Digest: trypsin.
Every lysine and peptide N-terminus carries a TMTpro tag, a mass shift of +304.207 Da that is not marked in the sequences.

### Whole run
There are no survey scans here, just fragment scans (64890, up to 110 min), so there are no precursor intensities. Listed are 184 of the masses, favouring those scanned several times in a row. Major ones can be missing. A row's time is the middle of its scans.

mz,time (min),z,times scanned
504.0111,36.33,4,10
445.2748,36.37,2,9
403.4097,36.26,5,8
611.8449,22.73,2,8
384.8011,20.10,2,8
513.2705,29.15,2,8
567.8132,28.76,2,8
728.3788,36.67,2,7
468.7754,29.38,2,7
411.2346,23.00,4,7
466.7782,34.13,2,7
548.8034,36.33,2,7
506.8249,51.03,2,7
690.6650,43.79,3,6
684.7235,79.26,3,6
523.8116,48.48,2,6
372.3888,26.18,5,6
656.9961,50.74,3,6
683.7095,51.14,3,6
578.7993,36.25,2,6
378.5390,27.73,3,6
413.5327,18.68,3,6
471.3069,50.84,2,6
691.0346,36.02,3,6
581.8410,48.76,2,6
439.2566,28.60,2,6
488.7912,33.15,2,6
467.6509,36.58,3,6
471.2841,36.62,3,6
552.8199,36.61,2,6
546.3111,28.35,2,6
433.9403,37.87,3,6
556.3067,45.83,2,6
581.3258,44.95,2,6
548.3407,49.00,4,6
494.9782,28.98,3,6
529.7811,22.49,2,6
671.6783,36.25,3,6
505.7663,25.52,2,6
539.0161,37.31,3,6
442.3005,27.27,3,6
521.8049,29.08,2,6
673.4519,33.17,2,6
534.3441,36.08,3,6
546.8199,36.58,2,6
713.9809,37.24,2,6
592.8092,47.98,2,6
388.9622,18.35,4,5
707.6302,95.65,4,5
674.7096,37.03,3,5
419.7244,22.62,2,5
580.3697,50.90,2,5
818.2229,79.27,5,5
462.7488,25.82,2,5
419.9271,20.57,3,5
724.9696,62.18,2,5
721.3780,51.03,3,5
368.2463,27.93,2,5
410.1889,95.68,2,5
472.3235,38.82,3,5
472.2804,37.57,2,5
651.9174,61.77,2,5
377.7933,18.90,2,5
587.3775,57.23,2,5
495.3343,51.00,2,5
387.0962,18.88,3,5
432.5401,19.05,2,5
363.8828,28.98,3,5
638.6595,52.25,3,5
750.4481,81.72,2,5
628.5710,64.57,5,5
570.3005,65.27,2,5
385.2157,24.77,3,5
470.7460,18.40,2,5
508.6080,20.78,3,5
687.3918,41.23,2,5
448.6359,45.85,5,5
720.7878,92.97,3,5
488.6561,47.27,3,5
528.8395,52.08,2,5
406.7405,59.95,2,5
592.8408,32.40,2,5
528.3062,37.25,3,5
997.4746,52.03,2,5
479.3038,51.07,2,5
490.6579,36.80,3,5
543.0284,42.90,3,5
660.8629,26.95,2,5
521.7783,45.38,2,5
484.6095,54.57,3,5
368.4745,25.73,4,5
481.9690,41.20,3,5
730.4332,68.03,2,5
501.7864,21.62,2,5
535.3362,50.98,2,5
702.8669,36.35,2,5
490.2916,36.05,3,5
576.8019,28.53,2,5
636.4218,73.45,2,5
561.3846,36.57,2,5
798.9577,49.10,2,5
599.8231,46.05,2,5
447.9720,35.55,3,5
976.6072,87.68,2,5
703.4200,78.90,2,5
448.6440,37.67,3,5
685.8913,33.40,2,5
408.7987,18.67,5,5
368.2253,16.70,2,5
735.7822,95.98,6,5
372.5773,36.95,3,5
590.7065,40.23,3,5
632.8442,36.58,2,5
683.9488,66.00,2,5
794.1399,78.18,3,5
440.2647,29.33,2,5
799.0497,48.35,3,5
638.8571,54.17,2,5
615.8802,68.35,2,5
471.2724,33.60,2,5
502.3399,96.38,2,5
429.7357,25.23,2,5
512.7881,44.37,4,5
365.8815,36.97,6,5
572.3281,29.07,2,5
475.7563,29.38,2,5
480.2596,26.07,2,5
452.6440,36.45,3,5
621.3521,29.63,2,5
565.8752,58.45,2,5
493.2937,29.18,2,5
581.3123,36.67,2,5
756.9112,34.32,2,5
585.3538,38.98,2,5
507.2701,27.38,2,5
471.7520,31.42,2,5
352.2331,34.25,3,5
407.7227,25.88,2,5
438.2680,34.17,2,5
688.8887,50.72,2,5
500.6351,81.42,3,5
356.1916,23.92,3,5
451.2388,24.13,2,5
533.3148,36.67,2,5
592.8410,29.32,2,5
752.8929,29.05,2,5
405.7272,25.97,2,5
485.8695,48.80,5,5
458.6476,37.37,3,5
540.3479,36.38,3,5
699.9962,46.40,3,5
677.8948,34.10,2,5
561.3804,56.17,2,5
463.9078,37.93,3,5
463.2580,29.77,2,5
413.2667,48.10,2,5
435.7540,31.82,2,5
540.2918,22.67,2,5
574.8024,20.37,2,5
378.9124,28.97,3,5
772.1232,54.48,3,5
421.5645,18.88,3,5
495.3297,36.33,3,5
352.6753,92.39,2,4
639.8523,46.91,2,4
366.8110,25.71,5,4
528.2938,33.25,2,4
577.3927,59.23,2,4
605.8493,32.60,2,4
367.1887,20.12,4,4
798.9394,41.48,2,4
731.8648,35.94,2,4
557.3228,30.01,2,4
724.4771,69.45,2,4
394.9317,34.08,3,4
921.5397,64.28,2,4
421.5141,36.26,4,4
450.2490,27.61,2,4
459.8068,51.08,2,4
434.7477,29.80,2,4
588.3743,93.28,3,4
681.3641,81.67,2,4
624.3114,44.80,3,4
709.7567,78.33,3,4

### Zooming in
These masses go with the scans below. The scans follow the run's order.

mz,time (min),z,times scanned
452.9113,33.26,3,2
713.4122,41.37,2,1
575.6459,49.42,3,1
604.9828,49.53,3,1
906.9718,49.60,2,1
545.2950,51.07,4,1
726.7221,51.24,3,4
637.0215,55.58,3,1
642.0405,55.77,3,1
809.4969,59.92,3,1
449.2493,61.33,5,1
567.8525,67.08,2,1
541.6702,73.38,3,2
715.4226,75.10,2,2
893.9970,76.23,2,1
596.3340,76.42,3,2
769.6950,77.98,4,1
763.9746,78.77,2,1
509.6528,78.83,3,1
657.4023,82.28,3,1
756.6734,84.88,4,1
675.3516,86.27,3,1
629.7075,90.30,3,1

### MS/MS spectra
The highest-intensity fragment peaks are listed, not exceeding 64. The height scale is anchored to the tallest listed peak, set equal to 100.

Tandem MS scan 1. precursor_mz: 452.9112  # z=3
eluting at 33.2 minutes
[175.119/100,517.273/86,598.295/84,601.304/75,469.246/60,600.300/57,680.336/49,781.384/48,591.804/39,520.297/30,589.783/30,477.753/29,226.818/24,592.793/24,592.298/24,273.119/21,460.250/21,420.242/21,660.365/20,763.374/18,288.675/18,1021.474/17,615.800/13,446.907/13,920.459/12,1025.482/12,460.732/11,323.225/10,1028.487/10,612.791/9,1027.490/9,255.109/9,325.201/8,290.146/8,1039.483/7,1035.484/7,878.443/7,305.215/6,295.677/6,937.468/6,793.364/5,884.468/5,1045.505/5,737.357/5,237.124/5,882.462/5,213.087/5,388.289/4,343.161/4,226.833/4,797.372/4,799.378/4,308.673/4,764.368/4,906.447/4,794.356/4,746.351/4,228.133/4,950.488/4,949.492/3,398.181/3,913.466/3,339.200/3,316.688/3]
Ranking:
- DRTYGGLDR, probability 0.99
Assigned peaks: 175.12 y1; 290.15 y2; 460.25 y4; 517.27 y5; 680.34 y6; 781.38 y7; 469.25 y8^2; 420.24 b1; 288.68 b2^2; 339.20 b3^2; 477.75 b6^2; 591.80 b8^2; 273.12 y2-NH3; 763.37 y7-H2O; 920.46 y8-NH3; 460.73 y8-NH3^2; 660.37 b3-NH3; 446.91 parent-H2O^3; 228.13 int GGL; 343.16 int GGLD; 305.22 tag ion

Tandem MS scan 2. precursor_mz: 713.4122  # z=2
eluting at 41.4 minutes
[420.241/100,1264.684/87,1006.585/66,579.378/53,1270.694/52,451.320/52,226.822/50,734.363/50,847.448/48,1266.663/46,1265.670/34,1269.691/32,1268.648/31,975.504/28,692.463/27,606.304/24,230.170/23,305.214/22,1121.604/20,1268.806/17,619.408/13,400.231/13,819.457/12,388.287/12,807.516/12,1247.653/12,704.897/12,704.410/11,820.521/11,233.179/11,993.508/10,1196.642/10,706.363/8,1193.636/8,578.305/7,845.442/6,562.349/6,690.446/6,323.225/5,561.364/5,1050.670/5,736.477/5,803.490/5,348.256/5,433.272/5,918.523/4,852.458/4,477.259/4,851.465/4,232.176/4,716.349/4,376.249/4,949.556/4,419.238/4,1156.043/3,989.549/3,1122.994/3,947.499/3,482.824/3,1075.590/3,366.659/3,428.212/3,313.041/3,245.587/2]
Ranking:
- N[+0.9840]GEQIQK, probability 0.99
Assigned peaks: 451.32 y1; 579.38 y2; 692.46 y3; 820.52 y4; 949.56 y5; 1006.59 y6; 420.24 b1; 477.26 b2; 606.30 b3; 734.36 b4; 847.45 b5; 975.50 b6; 561.36 y2-H2O; 562.35 y2-NH3; 803.49 y4-NH3; 716.35 b4-H2O; 578.31 a3; 819.46 a5; 704.41 parent-H2O^2; 704.90 parent-NH3^2; 428.21 int GEQI; 305.21 tag ion

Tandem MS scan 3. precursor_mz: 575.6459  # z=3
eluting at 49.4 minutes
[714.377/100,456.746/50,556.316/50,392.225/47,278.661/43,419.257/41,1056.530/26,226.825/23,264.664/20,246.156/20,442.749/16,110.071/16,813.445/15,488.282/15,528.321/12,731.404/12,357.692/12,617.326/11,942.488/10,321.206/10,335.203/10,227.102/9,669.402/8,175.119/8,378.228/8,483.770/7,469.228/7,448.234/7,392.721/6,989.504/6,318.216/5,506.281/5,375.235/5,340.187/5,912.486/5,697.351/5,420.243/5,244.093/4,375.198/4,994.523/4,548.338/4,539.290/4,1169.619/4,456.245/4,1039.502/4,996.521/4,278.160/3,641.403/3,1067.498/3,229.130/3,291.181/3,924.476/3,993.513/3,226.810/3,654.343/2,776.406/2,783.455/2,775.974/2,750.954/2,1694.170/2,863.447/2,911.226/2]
Ranking:
- NHLNEVPEIEAR, probability 0.99
Assigned peaks: 175.12 y1; 246.16 y2; 375.20 y3; 488.28 y4; 617.33 y5; 714.38 y6; 357.69 y6^2; 813.45 y7; 942.49 y8; 1056.53 y9; 1169.62 y10; 419.26 b1; 556.32 b2; 278.66 b2^2; 669.40 b3; 335.20 b3^2; 392.23 b4^2; 912.49 b5; 456.75 b5^2; 506.28 b6^2; 229.13 y2-NH3; 697.35 y6-NH3; 924.48 y8-H2O; 1039.50 y9-NH3; 539.29 b2-NH3; 448.23 b5-NH3^2; 994.52 b6-NH3; 528.32 a2; 641.40 a3; 227.10 int PE; 244.09 int NE; 340.19 int PEI; 456.25 int LNEV; 469.23 int PEIE; 110.07 H immonium

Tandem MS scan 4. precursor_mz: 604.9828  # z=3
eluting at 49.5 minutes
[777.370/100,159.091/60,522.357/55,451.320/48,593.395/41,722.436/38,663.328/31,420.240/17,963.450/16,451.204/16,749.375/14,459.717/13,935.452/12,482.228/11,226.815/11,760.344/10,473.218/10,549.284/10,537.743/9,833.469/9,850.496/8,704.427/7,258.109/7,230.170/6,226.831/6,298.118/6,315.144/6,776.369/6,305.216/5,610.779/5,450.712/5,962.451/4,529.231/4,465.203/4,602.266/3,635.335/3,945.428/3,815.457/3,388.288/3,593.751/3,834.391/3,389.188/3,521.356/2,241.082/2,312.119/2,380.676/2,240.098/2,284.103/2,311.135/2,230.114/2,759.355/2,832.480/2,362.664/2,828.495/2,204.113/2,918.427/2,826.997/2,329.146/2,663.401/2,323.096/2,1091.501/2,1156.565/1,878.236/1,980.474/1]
Ranking:
- DENNWQEAAK, probability 0.99
Assigned peaks: 451.32 y1; 522.36 y2; 593.40 y3; 722.44 y4; 850.50 y5; 420.24 b1; 549.28 b2; 663.33 b3; 777.37 b4; 963.45 b5; 1091.50 b6; 704.43 y4-H2O; 832.48 y5-H2O; 833.47 y5-NH3; 759.36 b4-H2O; 760.34 b4-NH3; 635.34 a3; 749.38 a4; 935.45 a5; 230.11 int QE-CO; 240.10 int QE-H2O; 258.11 int QE; 311.14 int QEA-H2O; 315.14 int WQ; 329.15 int QEA; 159.09 W immonium; 305.22 tag ion

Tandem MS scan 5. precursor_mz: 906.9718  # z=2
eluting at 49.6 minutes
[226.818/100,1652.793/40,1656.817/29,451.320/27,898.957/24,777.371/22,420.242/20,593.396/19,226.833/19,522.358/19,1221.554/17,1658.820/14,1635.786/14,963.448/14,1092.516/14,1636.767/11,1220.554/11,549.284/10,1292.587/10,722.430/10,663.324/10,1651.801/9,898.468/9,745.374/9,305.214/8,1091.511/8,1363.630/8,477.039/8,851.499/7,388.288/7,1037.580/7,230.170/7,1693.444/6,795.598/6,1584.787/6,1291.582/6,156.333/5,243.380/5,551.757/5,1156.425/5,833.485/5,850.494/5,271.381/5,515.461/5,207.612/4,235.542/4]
The same neutral mass as scan 4, in a different charge state and at about the same time. Recurring here: scan 4's b4, b5, b6, y1, y2, y3, y4 and y5.
Ranking:
- DENNWQEAAK, probability 0.99
Assigned peaks: 451.32 y1; 522.36 y2; 593.40 y3; 722.43 y4; 850.49 y5; 420.24 b1; 549.28 b2; 663.32 b3; 777.37 b4; 963.45 b5; 1091.51 b6; 1220.55 b7; 1291.58 b8; 898.47 parent-NH3^2; 305.21 tag ion

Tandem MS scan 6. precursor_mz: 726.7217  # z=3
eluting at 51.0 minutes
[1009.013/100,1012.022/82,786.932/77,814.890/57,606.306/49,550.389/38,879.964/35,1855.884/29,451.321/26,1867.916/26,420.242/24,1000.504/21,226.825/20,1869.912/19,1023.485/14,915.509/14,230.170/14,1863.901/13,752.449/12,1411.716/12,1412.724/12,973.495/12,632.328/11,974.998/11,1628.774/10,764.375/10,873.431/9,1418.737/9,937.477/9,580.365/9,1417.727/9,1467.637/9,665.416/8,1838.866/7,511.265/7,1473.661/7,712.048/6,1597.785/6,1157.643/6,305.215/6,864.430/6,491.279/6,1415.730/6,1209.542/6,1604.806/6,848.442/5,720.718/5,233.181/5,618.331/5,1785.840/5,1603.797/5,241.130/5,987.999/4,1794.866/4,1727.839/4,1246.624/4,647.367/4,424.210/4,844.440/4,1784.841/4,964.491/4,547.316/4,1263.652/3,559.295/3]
Ranking:
- DADGTTRLEYSDVK, probability 0.99
Assigned peaks: 451.32 y1; 550.39 y2; 665.42 y3; 752.45 y4; 915.51 y5; 1157.64 y7; 786.93 y11^2; 844.44 y12^2; 879.96 y13^2; 420.24 b1; 491.28 b2; 606.31 b3; 764.38 b5; 511.27 b7^2; 1263.65 b9; 632.33 b9^2; 1628.77 b12; 814.89 b12^2; 1727.84 b13; 864.43 b13^2; 559.30 b8-NH3^2; 1246.62 b9-NH3; 720.72 parent-H2O^3; 305.22 tag ion

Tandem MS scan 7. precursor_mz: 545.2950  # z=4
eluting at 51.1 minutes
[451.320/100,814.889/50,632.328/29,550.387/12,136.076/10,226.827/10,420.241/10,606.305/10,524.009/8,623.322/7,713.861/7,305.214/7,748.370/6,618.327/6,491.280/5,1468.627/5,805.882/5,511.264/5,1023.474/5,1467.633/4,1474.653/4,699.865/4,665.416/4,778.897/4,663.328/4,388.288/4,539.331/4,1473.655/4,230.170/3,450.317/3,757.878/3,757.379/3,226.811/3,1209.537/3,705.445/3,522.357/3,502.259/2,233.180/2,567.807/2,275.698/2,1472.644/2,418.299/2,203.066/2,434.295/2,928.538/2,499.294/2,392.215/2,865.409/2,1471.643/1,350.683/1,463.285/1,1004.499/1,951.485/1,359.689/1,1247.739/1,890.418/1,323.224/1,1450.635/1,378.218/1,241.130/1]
Same neutral mass as scan 6, at another charge and at about the same time. The peaks in common include scan 6's b2, b3, b7^2, b9^2, b12^2, y1, y2 and y3.
Ranking:
- DADGTTRLEYSDVK, probability 0.99
Assigned peaks: 451.32 y1; 550.39 y2; 275.70 y2^2; 665.42 y3; 420.24 b1; 491.28 b2; 606.31 b3; 663.33 b4; 511.26 b7^2; 567.81 b8^2; 632.33 b9^2; 713.86 b10^2; 757.38 b11^2; 814.89 b12^2; 434.30 y1-NH3; 1004.50 b7-NH3; 502.26 b7-H2O^2; 623.32 b9-H2O^2; 748.37 b11-H2O^2; 805.88 b12-H2O^2; 463.29 a2; 203.07 int SD; 136.08 Y immonium; 305.21 tag ion; 757.88 b11^2+i

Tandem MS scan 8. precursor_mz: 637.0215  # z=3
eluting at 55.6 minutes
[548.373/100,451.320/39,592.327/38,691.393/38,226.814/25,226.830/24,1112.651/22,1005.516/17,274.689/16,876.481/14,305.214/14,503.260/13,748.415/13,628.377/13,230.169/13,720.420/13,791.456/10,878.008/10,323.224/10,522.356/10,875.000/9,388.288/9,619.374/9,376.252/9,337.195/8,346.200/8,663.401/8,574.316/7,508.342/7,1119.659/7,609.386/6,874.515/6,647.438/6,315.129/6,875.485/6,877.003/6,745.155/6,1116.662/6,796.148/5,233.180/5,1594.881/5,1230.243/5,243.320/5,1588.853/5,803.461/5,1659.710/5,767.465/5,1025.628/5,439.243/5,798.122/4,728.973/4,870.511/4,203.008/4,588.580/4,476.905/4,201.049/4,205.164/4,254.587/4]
Ranking:
- GETVGQELAGN[+0.9840]PK, probability 0.99
Assigned peaks: 451.32 y1; 548.37 y2; 274.69 y2^2; 663.40 y3; 720.42 y4; 791.46 y5; 592.33 b3; 691.39 b4; 748.42 b5; 876.48 b6; 1005.52 b7; 574.32 b3-H2O; 315.13 int GQE; 305.21 tag ion

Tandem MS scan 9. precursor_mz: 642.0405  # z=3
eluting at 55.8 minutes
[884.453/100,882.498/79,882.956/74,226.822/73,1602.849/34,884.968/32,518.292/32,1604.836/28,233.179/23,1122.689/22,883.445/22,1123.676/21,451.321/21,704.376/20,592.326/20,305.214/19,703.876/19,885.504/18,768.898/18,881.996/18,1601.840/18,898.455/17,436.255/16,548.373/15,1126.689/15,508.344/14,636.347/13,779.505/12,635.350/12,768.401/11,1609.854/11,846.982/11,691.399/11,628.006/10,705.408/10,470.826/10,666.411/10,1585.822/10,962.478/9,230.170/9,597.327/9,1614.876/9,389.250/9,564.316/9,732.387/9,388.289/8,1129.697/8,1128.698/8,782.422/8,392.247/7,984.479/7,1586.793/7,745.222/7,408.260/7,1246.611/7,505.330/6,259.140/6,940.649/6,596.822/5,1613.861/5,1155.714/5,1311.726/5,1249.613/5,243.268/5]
Ranking:
- MQAFSDKGK, probability 0.90
Assigned peaks: 451.32 y1; 508.34 y2; 940.65 y3; 470.83 y3^2; 436.26 b1; 564.32 b2; 635.35 b3; 782.42 b4; 984.48 b6; 408.26 a1; 305.21 tag ion
Another precursor seems to contribute: TGELTRTEVDELTR (3+), giving 389.25 y3; 518.29 y4; 592.33 b3; 705.41 b4; 732.39 y6; 962.48 y8

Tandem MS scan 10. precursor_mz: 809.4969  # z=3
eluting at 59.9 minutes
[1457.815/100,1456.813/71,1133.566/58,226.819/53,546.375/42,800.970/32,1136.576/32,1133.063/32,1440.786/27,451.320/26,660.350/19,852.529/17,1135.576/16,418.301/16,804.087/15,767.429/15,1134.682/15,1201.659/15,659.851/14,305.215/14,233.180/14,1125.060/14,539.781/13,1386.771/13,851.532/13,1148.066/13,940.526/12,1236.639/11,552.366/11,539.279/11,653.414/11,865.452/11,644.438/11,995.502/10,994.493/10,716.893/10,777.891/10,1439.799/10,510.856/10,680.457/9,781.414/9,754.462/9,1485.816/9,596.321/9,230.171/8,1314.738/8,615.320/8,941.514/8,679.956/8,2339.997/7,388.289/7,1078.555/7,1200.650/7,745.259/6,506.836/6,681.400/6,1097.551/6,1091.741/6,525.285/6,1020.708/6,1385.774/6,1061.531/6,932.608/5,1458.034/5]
Ranking:
- GKILAPVAQGETTTK, probability 0.99
Assigned peaks: 451.32 y1; 552.37 y2; 653.41 y3; 754.46 y4; 940.53 y6; 1020.71 b4; 510.86 b4^2; 1091.74 b5; 546.38 b5^2; 644.44 b7^2; 679.96 b8^2; 305.22 tag ion; 680.46 b8^2+i

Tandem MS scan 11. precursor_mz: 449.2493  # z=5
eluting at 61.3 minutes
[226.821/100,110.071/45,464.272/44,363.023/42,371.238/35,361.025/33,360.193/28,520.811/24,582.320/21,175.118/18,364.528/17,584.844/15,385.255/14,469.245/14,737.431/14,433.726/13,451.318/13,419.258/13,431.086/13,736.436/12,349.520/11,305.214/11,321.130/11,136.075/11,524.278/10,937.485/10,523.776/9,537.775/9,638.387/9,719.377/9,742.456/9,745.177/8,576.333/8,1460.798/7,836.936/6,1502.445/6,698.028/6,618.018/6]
Ranking:
- NYHFAHQIADSLRPLR, probability 0.99
Assigned peaks: 175.12 y1; 385.26 y3; 371.24 y6^2; 464.27 y8^2; 520.81 y9^2; 584.84 y10^2; 419.26 b1; 582.32 b2; 719.38 b3; 360.19 b3^2; 433.73 b4^2; 937.49 b5; 469.25 b5^2; 537.78 b6^2; 576.33 y10-NH3^2; 110.07 H immonium; 136.08 Y immonium; 305.21 tag ion

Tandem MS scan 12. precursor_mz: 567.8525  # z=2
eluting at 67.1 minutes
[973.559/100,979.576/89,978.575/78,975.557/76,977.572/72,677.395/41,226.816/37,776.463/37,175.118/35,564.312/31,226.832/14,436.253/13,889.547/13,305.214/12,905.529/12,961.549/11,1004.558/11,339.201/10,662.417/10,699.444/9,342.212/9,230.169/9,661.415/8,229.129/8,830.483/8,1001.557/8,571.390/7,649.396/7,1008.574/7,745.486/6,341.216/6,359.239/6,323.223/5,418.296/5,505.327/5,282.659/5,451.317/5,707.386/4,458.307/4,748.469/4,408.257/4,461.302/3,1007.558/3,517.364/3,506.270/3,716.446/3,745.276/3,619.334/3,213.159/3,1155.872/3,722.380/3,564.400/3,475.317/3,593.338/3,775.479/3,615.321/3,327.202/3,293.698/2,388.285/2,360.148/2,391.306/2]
Ranking:
- MQLVLAR, probability 0.99
Assigned peaks: 175.12 y1; 359.24 y3; 458.31 y4; 571.39 y5; 699.44 y6; 436.25 b1; 564.31 b2; 677.40 b3; 776.46 b4; 889.55 b5; 229.13 y2-NH3; 342.21 y3-NH3; 408.26 a1; 649.40 a3; 748.47 a4; 341.22 int QLV; 305.21 tag ion

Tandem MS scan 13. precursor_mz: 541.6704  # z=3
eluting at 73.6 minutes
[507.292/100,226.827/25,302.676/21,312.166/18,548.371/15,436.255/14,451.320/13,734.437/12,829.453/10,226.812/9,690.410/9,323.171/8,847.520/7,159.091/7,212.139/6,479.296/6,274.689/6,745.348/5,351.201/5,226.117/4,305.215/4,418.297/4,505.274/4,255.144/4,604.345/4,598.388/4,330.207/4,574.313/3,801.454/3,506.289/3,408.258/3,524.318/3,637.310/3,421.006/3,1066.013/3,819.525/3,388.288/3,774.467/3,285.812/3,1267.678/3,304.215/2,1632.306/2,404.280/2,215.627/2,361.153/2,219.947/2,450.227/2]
Ranking:
- LTTGGLLDPK, probability 0.90
Assigned peaks: 451.32 y1; 548.37 y2; 274.69 y2^2; 418.30 b1; 734.44 b5; 847.52 b6; 819.53 a6; 305.22 tag ion

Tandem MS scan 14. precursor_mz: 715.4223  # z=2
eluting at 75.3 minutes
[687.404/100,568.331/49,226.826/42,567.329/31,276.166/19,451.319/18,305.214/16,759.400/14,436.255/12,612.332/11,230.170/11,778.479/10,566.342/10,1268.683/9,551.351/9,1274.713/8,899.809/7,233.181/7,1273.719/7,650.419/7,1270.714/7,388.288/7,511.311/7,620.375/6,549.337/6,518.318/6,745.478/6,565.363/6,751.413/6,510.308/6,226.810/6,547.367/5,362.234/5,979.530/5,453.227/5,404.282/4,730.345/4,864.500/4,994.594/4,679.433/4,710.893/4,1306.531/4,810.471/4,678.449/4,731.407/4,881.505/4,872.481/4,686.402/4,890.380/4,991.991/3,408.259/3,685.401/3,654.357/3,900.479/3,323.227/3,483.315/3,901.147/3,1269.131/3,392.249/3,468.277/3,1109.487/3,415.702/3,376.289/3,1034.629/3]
Ranking:
- MIAMIDK, probability 0.90
Assigned peaks: 451.32 y1; 566.34 y2; 679.43 y3; 810.47 y4; 881.51 y5; 994.59 y6; 436.26 b1; 549.34 b2; 620.38 b3; 751.41 b4; 864.50 b5; 979.53 b6; 408.26 a1; 305.21 tag ion

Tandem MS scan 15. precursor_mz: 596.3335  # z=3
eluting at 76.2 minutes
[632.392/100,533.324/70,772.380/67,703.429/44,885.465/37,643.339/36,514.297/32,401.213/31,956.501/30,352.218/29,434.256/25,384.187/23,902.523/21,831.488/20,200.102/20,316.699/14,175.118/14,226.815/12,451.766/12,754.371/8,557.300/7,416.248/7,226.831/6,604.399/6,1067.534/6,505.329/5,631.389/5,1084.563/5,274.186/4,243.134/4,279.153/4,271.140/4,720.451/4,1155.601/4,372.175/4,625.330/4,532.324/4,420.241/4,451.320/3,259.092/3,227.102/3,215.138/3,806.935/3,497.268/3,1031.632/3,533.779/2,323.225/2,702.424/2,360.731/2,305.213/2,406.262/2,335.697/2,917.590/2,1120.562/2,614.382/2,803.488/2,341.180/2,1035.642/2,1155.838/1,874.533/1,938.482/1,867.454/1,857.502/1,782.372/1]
Ranking:
- EVVAQAIEELPER, probability 0.99
Assigned peaks: 175.12 y1; 401.21 y3; 514.30 y4; 643.34 y5; 772.38 y6; 885.47 y7; 956.50 y8; 1084.56 y9; 1155.60 y10; 434.26 b1; 533.32 b2; 632.39 b3; 703.43 b4; 831.49 b5; 902.52 b6; 384.19 y3-NH3; 497.27 y4-NH3; 625.33 y5-H2O; 754.37 y6-H2O; 867.45 y7-H2O; 1067.53 y9-NH3; 533.78 y9-H2O^2; 614.38 b3-H2O; 406.26 a1; 505.33 a2; 604.40 a3; 803.49 a5; 874.53 a6; 200.10 int AQ; 215.14 int IE-CO; 227.10 int PE; 243.13 int IE; 259.09 int EE; 271.14 int AQA; 372.18 int IEE; 305.21 tag ion

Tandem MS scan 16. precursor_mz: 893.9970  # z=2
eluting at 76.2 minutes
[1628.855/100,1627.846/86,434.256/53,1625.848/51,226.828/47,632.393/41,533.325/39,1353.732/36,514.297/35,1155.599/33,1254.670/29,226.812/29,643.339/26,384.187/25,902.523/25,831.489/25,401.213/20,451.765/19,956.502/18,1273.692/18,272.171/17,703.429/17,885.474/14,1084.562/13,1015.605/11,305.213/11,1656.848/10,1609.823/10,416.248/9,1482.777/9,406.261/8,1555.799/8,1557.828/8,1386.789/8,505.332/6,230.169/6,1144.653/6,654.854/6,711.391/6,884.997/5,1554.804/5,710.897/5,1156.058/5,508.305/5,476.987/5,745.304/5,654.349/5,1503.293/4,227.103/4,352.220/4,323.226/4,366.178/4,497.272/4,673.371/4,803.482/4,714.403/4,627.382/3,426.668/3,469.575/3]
The same neutral mass as scan 15, at another charge and at about the same time. Shared peaks include scan 15's b6, y3, y4, y5, y7, y8, y9 and y10.
Ranking:
- EVVAQAIEELPER, probability 0.99
Assigned peaks: 401.21 y3; 514.30 y4; 643.34 y5; 885.47 y7; 956.50 y8; 1084.56 y9; 1155.60 y10; 1254.67 y11; 1353.73 y12; 434.26 b1; 533.33 b2; 632.39 b3; 703.43 b4; 831.49 b5; 902.52 b6; 1015.61 b7; 1144.65 b8; 1273.69 b9; 1386.79 b10; 384.19 y3-NH3; 497.27 y4-NH3; 406.26 a1; 505.33 a2; 885.00 parent-H2O^2; 227.10 int PE; 305.21 tag ion

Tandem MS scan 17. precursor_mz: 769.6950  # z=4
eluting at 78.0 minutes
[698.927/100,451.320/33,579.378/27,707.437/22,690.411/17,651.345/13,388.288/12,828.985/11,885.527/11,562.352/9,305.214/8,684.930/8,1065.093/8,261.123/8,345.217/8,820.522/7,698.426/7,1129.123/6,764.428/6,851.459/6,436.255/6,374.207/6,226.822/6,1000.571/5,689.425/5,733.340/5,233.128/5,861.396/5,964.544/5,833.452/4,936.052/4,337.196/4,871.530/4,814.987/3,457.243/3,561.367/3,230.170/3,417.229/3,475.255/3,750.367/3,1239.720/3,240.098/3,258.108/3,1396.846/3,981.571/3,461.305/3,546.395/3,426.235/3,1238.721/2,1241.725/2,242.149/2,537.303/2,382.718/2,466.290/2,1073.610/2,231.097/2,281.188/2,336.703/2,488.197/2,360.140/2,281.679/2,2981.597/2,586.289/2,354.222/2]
Ranking: no peptide assigned

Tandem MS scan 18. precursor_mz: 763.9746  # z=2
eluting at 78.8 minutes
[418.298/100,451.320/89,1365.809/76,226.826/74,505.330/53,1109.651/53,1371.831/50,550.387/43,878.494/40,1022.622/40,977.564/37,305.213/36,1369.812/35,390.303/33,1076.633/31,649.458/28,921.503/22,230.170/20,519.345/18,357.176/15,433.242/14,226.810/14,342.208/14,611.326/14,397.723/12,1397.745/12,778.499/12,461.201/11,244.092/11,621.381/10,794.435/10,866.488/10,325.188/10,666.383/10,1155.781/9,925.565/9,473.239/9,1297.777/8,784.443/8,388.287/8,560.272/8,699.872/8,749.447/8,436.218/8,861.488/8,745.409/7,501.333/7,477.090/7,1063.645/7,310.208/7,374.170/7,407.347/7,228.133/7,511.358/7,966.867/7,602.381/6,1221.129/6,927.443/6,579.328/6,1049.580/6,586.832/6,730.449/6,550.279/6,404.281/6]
Ranking:
- ISPFEVVK, probability 0.99
Assigned peaks: 451.32 y1; 550.39 y2; 649.46 y3; 778.50 y4; 925.57 y5; 1022.62 y6; 1109.65 y7; 418.30 b1; 505.33 b2; 602.38 b3; 749.45 b4; 878.49 b5; 977.56 b6; 1076.63 b7; 390.30 a1; 374.17 int PFE; 461.20 int SPFE; 473.24 int PFEV; 305.21 tag ion

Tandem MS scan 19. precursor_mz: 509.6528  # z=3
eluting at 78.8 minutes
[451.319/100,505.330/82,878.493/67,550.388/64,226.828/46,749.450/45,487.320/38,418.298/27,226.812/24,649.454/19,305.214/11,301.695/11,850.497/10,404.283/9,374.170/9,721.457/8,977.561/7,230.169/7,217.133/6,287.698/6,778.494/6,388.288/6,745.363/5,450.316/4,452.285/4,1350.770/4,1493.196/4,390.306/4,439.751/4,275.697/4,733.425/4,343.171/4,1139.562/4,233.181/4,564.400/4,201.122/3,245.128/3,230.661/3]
Same neutral mass as scan 18, in a different charge state and at about the same time. The peaks in common include that scan's b2, b4, b5, b6, y1, y2, y3 and y4.
Ranking:
- ISPFEVVK, probability 0.99
Assigned peaks: 451.32 y1; 550.39 y2; 275.70 y2^2; 649.45 y3; 778.49 y4; 418.30 b1; 505.33 b2; 749.45 b4; 878.49 b5; 977.56 b6; 487.32 b2-H2O; 390.31 a1; 721.46 a4; 850.50 a5; 217.13 int PF-CO; 245.13 int PF; 374.17 int PFE; 305.21 tag ion

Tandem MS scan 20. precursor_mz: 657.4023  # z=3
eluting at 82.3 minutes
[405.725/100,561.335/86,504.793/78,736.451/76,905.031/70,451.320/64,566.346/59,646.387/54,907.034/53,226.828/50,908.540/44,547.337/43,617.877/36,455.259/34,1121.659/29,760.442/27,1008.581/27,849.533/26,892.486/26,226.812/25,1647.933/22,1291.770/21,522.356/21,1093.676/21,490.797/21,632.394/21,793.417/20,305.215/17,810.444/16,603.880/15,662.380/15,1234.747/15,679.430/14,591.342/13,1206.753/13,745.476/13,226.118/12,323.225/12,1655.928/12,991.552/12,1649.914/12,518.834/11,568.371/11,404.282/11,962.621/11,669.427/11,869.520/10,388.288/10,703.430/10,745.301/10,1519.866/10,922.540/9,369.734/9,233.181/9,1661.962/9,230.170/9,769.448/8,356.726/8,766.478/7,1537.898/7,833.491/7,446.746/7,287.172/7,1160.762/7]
Ranking:
- SRFDVVLLGIDK, probability 0.99
Assigned peaks: 451.32 y1; 566.35 y2; 679.43 y3; 736.45 y4; 849.53 y5; 962.62 y6; 1160.76 y8; 810.44 b4; 405.73 b4^2; 455.26 b5^2; 1008.58 b6; 504.79 b6^2; 1121.66 b7; 561.34 b7^2; 1234.75 b8; 617.88 b8^2; 1291.77 b9; 646.39 b9^2; 1519.87 b11; 760.44 b11^2; 793.42 b4-NH3; 892.49 b5-NH3; 446.75 b5-NH3^2; 991.55 b6-NH3; 1206.75 a8; 305.22 tag ion

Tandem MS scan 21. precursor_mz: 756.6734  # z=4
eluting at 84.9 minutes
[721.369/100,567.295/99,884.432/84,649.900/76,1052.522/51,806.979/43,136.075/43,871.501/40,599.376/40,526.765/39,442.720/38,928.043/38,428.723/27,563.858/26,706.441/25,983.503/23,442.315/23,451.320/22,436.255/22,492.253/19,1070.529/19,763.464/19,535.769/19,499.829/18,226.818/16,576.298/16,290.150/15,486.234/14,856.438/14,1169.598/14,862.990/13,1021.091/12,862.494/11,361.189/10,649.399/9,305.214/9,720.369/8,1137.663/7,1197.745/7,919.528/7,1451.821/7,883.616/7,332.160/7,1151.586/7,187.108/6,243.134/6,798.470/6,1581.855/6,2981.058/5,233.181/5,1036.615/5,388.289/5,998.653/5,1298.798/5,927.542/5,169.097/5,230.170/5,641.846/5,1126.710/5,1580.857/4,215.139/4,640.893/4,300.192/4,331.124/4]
Ranking:
- MMPGYVSVLESNLTAQDKK, probability 0.99
Assigned peaks: 451.32 y1; 883.62 y2; 442.32 y2^2; 998.65 y3; 499.83 y3^2; 1126.71 y4; 563.86 y4^2; 1197.75 y5; 599.38 y5^2; 1298.80 y6; 649.90 y6^2; 706.44 y7^2; 763.46 y8^2; 806.98 y9^2; 871.50 y10^2; 928.04 y11^2; 1021.09 y13^2; 436.26 b1; 567.30 b2; 721.37 b4; 884.43 b5; 983.50 b6; 1070.53 b7; 1169.60 b8; 640.89 y6-H2O^2; 798.47 y9-NH3^2; 862.49 y10-H2O^2; 862.99 y10-NH3^2; 919.53 y11-NH3^2; 1052.52 b7-H2O; 1151.59 b8-H2O; 856.44 a5; 169.10 int VS-H2O; 187.11 int VS; 215.14 int LT; 243.13 int LE; 300.19 int SVL; 331.12 int ESN; 136.08 Y immonium; 305.21 tag ion

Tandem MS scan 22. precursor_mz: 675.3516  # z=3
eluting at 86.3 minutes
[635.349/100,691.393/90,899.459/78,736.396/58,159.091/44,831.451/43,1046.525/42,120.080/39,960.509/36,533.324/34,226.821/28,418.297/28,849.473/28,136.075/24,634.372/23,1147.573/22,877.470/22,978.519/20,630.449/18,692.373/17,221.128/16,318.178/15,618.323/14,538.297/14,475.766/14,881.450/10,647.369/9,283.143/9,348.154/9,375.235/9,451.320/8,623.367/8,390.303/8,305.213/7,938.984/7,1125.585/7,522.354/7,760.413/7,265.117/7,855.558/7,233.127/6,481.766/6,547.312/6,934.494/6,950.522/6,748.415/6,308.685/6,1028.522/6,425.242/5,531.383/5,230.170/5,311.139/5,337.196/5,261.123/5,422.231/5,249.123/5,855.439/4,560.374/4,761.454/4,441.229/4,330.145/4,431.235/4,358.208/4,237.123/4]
Ranking:
- IDTGWTFYTPYSIR, probability 0.99
Assigned peaks: 375.24 y3; 538.30 y4; 635.35 y5; 318.18 y5^2; 736.40 y6; 899.46 y7; 1046.53 y8; 1147.57 y9; 418.30 b1; 533.32 b2; 634.37 b3; 691.39 b4; 877.47 b5; 978.52 b6; 1125.59 b7; 358.21 y3-NH3; 618.32 y5-NH3; 881.45 y7-H2O; 441.23 y7-H2O^2; 1028.52 y8-H2O; 960.51 b6-H2O; 390.30 a1; 849.47 a5; 950.52 a6; 221.13 int TF-CO; 233.13 int PY-CO; 237.12 int YT-CO; 249.12 int TF; 261.12 int PY; 265.12 int YT; 283.14 int FY-CO; 311.14 int FY; 330.15 int PYS-H2O; 348.15 int PYS; 120.08 F immonium; 136.08 Y immonium; 159.09 W immonium; 305.21 tag ion

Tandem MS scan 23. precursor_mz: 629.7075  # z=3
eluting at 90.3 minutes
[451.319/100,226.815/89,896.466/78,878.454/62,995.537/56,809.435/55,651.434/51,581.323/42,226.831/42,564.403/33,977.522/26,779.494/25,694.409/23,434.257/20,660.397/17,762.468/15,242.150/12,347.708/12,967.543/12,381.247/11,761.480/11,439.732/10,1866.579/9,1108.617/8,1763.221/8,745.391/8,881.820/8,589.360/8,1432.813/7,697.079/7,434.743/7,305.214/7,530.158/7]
Ranking:
- EFLDSVIQSIK, probability 0.99
Assigned peaks: 451.32 y1; 564.40 y2; 651.43 y3; 779.49 y4; 434.26 b1; 581.32 b2; 694.41 b3; 809.44 b4; 896.47 b5; 995.54 b6; 1108.62 b7; 761.48 y4-H2O; 762.47 y4-NH3; 381.25 y4-H2O^2; 878.45 b5-H2O; 977.52 b6-H2O; 967.54 a6; 242.15 int IQ; 305.21 tag ion

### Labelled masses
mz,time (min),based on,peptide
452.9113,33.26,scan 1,DRTYGGLDR
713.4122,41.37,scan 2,N[+0.9840]GEQIQK
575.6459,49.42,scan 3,NHLNEVPEIEAR
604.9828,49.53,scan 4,DENNWQEAAK
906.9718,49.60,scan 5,DENNWQEAAK
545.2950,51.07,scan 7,DADGTTRLEYSDVK
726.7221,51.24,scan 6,DADGTTRLEYSDVK
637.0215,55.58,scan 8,GETVGQELAGN[+0.9840]PK
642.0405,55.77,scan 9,MQAFSDKGK
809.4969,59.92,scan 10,GKILAPVAQGETTTK
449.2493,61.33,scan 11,NYHFAHQIADSLRPLR
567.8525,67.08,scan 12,MQLVLAR
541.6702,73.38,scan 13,LTTGGLLDPK
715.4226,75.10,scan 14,MIAMIDK
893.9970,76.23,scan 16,EVVAQAIEELPER
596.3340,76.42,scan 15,EVVAQAIEELPER
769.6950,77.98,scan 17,unassigned
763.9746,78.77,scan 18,ISPFEVVK
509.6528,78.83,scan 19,ISPFEVVK
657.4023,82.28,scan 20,SRFDVVLLGIDK
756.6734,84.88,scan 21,MMPGYVSVLESNLTAQDKK
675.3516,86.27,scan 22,IDTGWTFYTPYSIR
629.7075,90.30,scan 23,EFLDSVIQSIK